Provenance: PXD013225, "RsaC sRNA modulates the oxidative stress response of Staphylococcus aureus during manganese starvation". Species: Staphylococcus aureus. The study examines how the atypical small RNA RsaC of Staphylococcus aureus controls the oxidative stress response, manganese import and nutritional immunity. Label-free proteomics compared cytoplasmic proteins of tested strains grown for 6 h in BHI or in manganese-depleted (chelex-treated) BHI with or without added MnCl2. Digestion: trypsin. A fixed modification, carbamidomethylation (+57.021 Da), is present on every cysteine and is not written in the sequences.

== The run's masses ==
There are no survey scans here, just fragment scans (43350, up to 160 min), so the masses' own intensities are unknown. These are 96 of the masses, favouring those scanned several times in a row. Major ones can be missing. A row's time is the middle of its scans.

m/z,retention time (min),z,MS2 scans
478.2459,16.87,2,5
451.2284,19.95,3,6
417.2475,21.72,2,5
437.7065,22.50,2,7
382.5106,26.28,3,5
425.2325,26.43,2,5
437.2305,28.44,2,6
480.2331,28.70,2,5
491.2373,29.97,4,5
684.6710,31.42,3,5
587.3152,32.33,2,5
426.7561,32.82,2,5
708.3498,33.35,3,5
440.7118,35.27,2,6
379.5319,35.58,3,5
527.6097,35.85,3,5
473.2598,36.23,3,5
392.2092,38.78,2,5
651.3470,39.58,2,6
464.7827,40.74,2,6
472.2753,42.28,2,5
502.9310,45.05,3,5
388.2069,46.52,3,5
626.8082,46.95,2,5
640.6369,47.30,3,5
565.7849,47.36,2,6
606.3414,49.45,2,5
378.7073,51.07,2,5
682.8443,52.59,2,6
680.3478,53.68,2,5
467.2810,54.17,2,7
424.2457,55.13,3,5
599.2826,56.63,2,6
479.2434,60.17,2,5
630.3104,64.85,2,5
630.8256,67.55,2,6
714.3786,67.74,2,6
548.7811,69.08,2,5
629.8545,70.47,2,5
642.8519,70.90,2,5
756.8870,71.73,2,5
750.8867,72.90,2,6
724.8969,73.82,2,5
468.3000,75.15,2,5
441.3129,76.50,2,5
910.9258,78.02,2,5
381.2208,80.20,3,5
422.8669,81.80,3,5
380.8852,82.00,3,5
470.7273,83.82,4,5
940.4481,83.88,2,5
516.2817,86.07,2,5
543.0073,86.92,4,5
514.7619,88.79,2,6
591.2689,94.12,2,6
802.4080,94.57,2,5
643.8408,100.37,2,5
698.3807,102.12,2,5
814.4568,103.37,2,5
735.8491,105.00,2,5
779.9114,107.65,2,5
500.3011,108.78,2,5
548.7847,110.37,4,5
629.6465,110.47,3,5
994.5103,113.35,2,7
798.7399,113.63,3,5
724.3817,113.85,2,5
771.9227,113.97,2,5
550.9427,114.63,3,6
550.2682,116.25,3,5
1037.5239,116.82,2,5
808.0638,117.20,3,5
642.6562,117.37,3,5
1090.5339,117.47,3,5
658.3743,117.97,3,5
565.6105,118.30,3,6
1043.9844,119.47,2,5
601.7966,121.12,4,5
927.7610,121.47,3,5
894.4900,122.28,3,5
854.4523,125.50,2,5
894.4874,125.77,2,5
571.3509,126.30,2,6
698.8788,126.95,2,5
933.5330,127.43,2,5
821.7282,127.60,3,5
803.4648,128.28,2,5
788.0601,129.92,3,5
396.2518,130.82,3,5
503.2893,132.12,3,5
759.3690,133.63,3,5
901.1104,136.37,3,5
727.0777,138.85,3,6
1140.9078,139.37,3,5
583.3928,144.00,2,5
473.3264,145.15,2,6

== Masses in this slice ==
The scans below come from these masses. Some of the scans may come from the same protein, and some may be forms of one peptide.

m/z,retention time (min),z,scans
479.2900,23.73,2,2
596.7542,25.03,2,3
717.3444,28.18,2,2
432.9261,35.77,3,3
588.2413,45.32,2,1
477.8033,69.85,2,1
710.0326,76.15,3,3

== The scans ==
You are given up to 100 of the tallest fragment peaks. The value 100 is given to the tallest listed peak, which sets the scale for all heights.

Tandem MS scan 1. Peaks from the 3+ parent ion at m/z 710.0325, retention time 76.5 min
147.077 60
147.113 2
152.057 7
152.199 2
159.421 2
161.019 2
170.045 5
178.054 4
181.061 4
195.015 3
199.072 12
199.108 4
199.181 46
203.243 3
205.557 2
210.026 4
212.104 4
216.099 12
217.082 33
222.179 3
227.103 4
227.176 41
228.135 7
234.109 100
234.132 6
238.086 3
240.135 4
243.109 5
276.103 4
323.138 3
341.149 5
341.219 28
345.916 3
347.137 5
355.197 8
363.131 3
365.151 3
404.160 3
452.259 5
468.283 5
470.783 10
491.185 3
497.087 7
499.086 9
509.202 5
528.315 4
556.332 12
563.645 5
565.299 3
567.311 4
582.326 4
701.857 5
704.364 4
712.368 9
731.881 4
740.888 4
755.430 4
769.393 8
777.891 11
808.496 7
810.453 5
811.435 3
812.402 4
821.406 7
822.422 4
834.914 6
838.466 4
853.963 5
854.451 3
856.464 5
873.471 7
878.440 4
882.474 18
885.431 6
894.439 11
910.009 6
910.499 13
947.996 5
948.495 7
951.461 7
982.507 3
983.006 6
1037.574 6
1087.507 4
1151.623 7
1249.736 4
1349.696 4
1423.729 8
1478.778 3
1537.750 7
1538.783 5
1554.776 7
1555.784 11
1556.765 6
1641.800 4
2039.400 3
Candidate: ILNPEKLKQGGAQGGQSGMSQ - almost certain, 99%
Matched peaks:
ion	m/z
y1	147.077
internal PE-CO	199.108
a2	199.181
internal NP	212.104
y2-H2O	216.099
y2-NH3	217.082
internal PE	227.103
b2	227.176
internal LN	228.135
y2	234.109
internal QGG	243.109
internal SGM	276.103
b3	341.219
y3-H2O	347.137
internal PEK	355.197
internal SGMS	363.131
y3	365.151
y4-H2O	404.160
internal PEKL	468.283
y5	509.202
b5	567.311
precursor-NH3^3+	704.364
b7	808.496
b16^2+	810.453
b17^2+	853.963
b18-H2O^2+	873.471
b18^2+	882.474
y18-H2O^2+	885.431
y18^2+	894.439
b19^2+	947.996
b19^2+ M+1	948.495
y19^2+	951.461
b20-H2O^2+	982.507
b20-NH3^2+	983.006
b12	1249.736

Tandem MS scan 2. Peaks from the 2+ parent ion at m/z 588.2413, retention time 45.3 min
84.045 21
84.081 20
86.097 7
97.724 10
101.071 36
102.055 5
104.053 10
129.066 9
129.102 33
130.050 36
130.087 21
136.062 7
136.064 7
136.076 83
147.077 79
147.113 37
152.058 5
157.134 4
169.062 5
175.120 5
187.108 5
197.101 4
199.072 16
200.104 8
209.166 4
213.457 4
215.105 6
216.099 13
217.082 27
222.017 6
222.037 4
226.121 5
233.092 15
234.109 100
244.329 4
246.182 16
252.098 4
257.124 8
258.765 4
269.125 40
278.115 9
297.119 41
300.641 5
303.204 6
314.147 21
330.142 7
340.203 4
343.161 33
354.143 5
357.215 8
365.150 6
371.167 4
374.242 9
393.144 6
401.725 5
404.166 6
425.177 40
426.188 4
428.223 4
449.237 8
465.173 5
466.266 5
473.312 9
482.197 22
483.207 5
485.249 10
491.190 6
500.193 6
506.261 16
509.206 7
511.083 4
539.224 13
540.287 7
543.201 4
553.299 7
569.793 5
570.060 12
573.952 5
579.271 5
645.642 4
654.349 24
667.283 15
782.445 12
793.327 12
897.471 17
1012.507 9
Against scan 1, this peptide measures about 952.61 Da lighter. Shared peaks include that scan's y1, y2, y3 and y5.
Candidate: (-17.03)-QGGAQGGQSGMSQ - almost certain, 99%
Matched peaks:
ion	m/z
a1	84.045
Q immonium	101.071
M immonium	104.053
y1-H2O	129.066
y1-NH3	130.050
y1	147.077
b2	169.062
y2-H2O	216.099
y2-NH3	217.082
y2	234.109
internal GAQ	257.124
a4	269.125
b4	297.119
internal GGAQ	314.147
internal GGQS	330.142
y3	365.150
internal QGGQ	371.167
y4-H2O	404.166
b5	425.177
b6-NH3	465.173
b6	482.197
y5-H2O	491.190
y5	509.206
b7	539.224
b8	667.283
b10-H2O	793.327
Likely co-fragmented peptide: YNDKTSYGVK, charge 2, m/z 587.79; its peaks: y1 147.113, y2 246.182, b2 278.115, y3 303.204, b3 393.144, y4 466.266, y5 553.299, y6 654.349, y7 782.445, y8 897.471

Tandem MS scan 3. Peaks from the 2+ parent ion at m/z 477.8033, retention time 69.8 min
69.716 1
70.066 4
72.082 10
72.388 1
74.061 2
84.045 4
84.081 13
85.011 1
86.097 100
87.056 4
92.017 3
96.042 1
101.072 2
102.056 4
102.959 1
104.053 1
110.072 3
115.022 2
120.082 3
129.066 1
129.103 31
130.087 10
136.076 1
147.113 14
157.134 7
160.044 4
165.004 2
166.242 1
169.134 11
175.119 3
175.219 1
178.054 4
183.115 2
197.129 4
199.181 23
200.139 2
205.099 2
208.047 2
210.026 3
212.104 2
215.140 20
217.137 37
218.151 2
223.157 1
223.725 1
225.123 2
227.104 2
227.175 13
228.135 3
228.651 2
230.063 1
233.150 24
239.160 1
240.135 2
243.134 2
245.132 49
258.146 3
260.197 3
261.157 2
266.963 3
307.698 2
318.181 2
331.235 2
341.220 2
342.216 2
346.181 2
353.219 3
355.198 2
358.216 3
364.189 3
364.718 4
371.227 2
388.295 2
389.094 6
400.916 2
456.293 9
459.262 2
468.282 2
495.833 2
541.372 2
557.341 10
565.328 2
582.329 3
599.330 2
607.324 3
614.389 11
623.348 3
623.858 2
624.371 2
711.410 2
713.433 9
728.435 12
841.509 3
Compared with scan 1, the neutral mass is about 1173.48 Da lighter. Shared peaks include that scan's b2 and b3. Shifted by that mass, divided by the ion's charge: scan 1's y18^2+ to 307.698 (y5^2+ here), y19^2+ to 364.718 (y6^2+ here).
Candidate: ILNPEKLK - almost certain, 99%
Matched peaks:
ion	m/z
P immonium	70.066
E-H2O immonium	84.045
K-NH3 immonium	84.081
L/I immonium	86.097
N immonium	87.056
E immonium	102.056
y1-H2O	129.103
y1-NH3	130.087
y1	147.113
a2	199.181
b2	227.175
y2	260.197
y5^2+	307.698
b3	341.220
internal EKL-H2O	353.219
internal PEK	355.198
y6^2+	364.718
internal EKL	371.227
y3	388.295
internal PEKL	468.282
y5	614.389
y6-NH3	711.410
y6	728.435
y7	841.509

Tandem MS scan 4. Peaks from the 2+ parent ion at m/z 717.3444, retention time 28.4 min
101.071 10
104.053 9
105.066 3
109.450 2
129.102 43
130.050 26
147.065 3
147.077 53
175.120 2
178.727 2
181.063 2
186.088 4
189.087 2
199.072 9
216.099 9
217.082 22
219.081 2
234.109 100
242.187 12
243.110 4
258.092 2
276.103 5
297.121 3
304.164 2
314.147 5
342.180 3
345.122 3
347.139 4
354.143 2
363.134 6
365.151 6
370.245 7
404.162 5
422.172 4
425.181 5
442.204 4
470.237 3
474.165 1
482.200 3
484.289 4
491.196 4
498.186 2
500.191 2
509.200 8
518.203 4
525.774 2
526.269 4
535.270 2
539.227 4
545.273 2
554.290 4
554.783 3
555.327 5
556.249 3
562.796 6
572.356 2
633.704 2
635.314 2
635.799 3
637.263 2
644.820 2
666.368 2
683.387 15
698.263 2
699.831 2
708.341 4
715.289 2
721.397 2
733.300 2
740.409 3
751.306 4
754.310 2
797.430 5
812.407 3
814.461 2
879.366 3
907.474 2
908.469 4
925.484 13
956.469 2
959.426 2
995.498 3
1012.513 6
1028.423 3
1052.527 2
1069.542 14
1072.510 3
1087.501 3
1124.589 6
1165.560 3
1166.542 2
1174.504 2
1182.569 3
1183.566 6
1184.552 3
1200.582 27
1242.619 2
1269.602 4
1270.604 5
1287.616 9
Relative to scan 1, this peptide measures about 694.40 Da lighter. The peaks in common include that scan's y1, y2, y3 and y5. Shifted by that mass, divided by the ion's charge: scan 1's b12 to 555.327 (b6 here), b18^2+ to 535.270 (b12^2+ here).
Candidate: LKQGGAQGGQSGMSQ - almost certain, 98%
Matched peaks:
ion	m/z
Q immonium	101.071
M immonium	104.053
y1-NH3	130.050
y1	147.077
internal QG	186.088
y2-H2O	216.099
y2-NH3	217.082
internal MS	219.081
y2	234.109
b2	242.187
internal QGG	243.110
internal SGM-H2O	258.092
internal SGM	276.103
internal QGGA	314.147
y3-H2O	347.139
internal SGMS	363.134
y3	365.151
b3	370.245
y4-H2O	404.162
y4	422.172
b5	484.289
y5-H2O	491.196
y5	509.200
b12-H2O^2+	526.269
b12^2+	535.270
b6	555.327
b14-H2O^2+	635.314
b14-NH3^2+	635.799
y6	637.263
b7	683.387
precursor-H2O^2+	708.341
y8-H2O	733.300
b8	740.409
y8	751.306
b9	797.430
y9	879.366
b10-H2O	907.474
b10-NH3	908.469
b10	925.484
b11-NH3	995.498
b11	1012.513
b12-NH3	1052.527
b12	1069.542
y13-H2O	1174.504
b13-H2O	1182.569
b13-NH3	1183.566
b13	1200.582
b14-H2O	1269.602
b14-H2O M+1	1270.604
b14	1287.616

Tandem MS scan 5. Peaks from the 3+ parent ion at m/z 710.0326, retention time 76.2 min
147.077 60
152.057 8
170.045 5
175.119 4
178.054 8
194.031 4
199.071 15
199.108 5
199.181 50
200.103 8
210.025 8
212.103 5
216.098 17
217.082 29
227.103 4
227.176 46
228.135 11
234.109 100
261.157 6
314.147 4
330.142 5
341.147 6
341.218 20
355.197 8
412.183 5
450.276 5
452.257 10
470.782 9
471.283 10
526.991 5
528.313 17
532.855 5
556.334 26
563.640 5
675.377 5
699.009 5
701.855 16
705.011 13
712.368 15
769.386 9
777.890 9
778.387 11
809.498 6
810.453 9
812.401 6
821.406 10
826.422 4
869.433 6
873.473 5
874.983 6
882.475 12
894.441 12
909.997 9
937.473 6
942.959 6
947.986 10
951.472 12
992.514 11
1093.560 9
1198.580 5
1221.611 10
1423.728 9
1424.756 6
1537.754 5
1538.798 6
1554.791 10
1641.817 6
The same precursor as scan 1 and at about the same time. The peaks in common include scan 1's b2, b3, b16^2+, b18^2+, y1, y2 and y18^2+.
Candidate: ILNPEKLKQGGAQGGQSGMSQ - highly likely, 90%
Matched peaks:
ion	m/z
y1	147.077
internal PE-CO	199.108
a2	199.181
internal AQ	200.103
internal NP	212.103
y2-H2O	216.098
y2-NH3	217.082
internal PE	227.103
b2	227.176
internal LN	228.135
y2	234.109
internal QGGA	314.147
internal GGQS	330.142
internal NPE	341.147
b3	341.218
internal PEK	355.197
b16^2+	810.453
b18-H2O^2+	873.473
b18^2+	882.475
y18^2+	894.441

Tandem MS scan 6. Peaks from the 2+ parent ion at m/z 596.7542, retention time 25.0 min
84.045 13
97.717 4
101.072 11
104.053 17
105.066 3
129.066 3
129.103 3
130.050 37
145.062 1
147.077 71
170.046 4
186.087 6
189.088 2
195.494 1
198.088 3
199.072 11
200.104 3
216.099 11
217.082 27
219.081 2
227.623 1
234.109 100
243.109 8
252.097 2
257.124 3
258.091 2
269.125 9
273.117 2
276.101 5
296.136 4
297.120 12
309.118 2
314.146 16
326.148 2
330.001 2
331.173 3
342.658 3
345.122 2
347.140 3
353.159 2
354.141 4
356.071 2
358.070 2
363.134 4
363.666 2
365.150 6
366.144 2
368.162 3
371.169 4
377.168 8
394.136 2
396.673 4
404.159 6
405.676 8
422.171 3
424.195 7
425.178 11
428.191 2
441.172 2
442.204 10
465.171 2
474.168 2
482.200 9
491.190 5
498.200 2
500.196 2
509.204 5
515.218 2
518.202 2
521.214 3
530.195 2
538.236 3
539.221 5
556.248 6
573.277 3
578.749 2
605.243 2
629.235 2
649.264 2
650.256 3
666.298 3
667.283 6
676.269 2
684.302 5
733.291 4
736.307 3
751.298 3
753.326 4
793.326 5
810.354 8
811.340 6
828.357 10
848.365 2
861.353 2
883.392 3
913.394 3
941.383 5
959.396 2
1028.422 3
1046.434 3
Against scan 2, the neutral mass is about 17.03 Da heavier. Shared peaks include that scan's y1, y2, y3 and y5. Shifted by that mass: scan 2's b2 to 186.087, b4 to 314.146, b5 to 442.204, b7 to 556.248, b8 to 684.302.
Candidate: QGGAQGGQSGMSQ - almost certain, 99%
Matched peaks:
ion	m/z
Q-NH3 immonium	84.045
a1	101.072
M immonium	104.053
y1-H2O	129.066
y1-NH3	130.050
internal SG	145.062
y1	147.077
b2	186.087
internal AQ	200.104
y2-H2O	216.099
y2-NH3	217.082
internal MS	219.081
y2	234.109
b3	243.109
internal GAQ	257.124
internal SGM-H2O	258.091
internal GQS	273.117
internal SGM	276.101
b4-H2O	296.136
b4-NH3	297.120
b4	314.146
y3-H2O	347.140
internal SGMS	363.134
y3	365.150
internal QGGQ	371.169
y4-H2O	404.159
y4	422.171
b5-H2O	424.195
b5-NH3	425.178
b5	442.204
b6-NH3	482.200
y5-H2O	491.190
y5	509.204
b7-H2O	538.236
b7-NH3	539.221
b7	556.248
b8-H2O	666.298
b8-NH3	667.283
y7-H2O	676.269
b8	684.302
y8-H2O	733.291
y8	751.298
b9-H2O	753.326
b10-H2O	810.354
b10-NH3	811.340
b10	828.357
y9-H2O	861.353
b11-H2O	941.383
b11	959.396
b12-H2O	1028.422
b12	1046.434

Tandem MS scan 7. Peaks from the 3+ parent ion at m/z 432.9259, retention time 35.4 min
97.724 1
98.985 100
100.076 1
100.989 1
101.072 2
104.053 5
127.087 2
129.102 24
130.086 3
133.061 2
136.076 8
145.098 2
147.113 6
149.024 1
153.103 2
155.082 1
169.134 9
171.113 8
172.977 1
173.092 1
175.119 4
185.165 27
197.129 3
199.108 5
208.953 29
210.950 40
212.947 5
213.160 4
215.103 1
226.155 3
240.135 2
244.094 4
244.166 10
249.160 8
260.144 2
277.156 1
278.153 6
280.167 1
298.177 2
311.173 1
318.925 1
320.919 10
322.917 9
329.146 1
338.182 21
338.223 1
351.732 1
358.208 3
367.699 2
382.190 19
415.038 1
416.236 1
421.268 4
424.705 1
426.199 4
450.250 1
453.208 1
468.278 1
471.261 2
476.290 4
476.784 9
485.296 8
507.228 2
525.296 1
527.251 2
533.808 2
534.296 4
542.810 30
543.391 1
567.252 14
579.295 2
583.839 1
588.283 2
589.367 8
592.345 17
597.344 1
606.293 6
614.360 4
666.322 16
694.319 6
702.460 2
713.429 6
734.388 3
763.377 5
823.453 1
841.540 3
Candidate: LVDQKVQKNPK - almost certain, 99%
Matched peaks:
ion	m/z
Q immonium	101.072
y1-H2O	129.102
y1-NH3	130.086
y1	147.113
a2	185.165
b2	213.160
y2-H2O	226.155
y2	244.166
y3	358.208
y7^2+	421.268
y8-NH3^2+	476.784
y8^2+	485.296
y9-H2O^2+	533.808
y9-NH3^2+	534.296
y9^2+	542.810
y10^2+	592.345
y5	614.360
y6	713.429
Likely co-fragmented peptide: TPVNDYR, charge 2, m/z 432.71; its peaks: y1 175.119, b2 199.108, b3 298.177, y2 338.182, y3 453.208, y4 567.252, y5 666.322, y6 763.377

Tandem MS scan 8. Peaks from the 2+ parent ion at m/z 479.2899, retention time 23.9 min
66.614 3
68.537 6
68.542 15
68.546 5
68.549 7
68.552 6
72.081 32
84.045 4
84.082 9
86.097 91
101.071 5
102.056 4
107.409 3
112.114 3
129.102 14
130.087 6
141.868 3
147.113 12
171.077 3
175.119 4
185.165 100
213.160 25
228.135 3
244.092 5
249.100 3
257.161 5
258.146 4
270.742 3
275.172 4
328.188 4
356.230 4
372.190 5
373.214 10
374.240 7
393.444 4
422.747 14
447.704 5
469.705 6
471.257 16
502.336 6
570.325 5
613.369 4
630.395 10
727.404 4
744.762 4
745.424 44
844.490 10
Relative to scan 7, the neutral mass is about 339.19 Da lighter. Recurring here: that scan's b2 and y1. Shifted by that mass, divided by the ion's charge: scan 7's y5 to 275.172 (y2 here), y6 to 374.240 (y3 here), y9^2+ to 373.214 (y6^2+ here), y10^2+ to 422.747 (y7^2+ here).
Candidate: LVDQKVQK - almost certain, 99%
Matched peaks:
ion	m/z
V immonium	72.081
Q-NH3 immonium	84.045
K-NH3 immonium	84.082
L/I immonium	86.097
Q immonium	101.071
y1-H2O	129.102
y1-NH3	130.087
y1	147.113
a2	185.165
b2	213.160
internal VQ	228.135
internal DQ	244.092
y2-H2O	257.161
y2-NH3	258.146
y2	275.172
b3	328.188
y3-H2O	356.230
internal DQK	372.190
y6^2+	373.214
y3	374.240
y7^2+	422.747
internal VDQK	471.257
y4	502.336
y5-NH3	613.369
y5	630.395
y6-H2O	727.404
y6	745.424
y7	844.490

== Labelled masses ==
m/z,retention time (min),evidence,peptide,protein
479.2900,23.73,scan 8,LVDQKVQK,prsA
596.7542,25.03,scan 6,QGGAQGGQSGMSQ,prsA
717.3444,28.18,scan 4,LKQGGAQGGQSGMSQ,prsA
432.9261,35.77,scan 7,LVDQKVQKNPK,prsA
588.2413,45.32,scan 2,(-17.03)-QGGAQGGQSGMSQ,prsA
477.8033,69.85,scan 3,ILNPEKLK,prsA
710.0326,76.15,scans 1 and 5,ILNPEKLKQGGAQGGQSGMSQ,prsA

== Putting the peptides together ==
- Scans 1, 2, 3, 4, 5, 6, 7 and 8: 6 peptides of Foldase protein PrsA (prsA, P60747). These scans cover residues 260-270 and 300-320 of its 320 residues.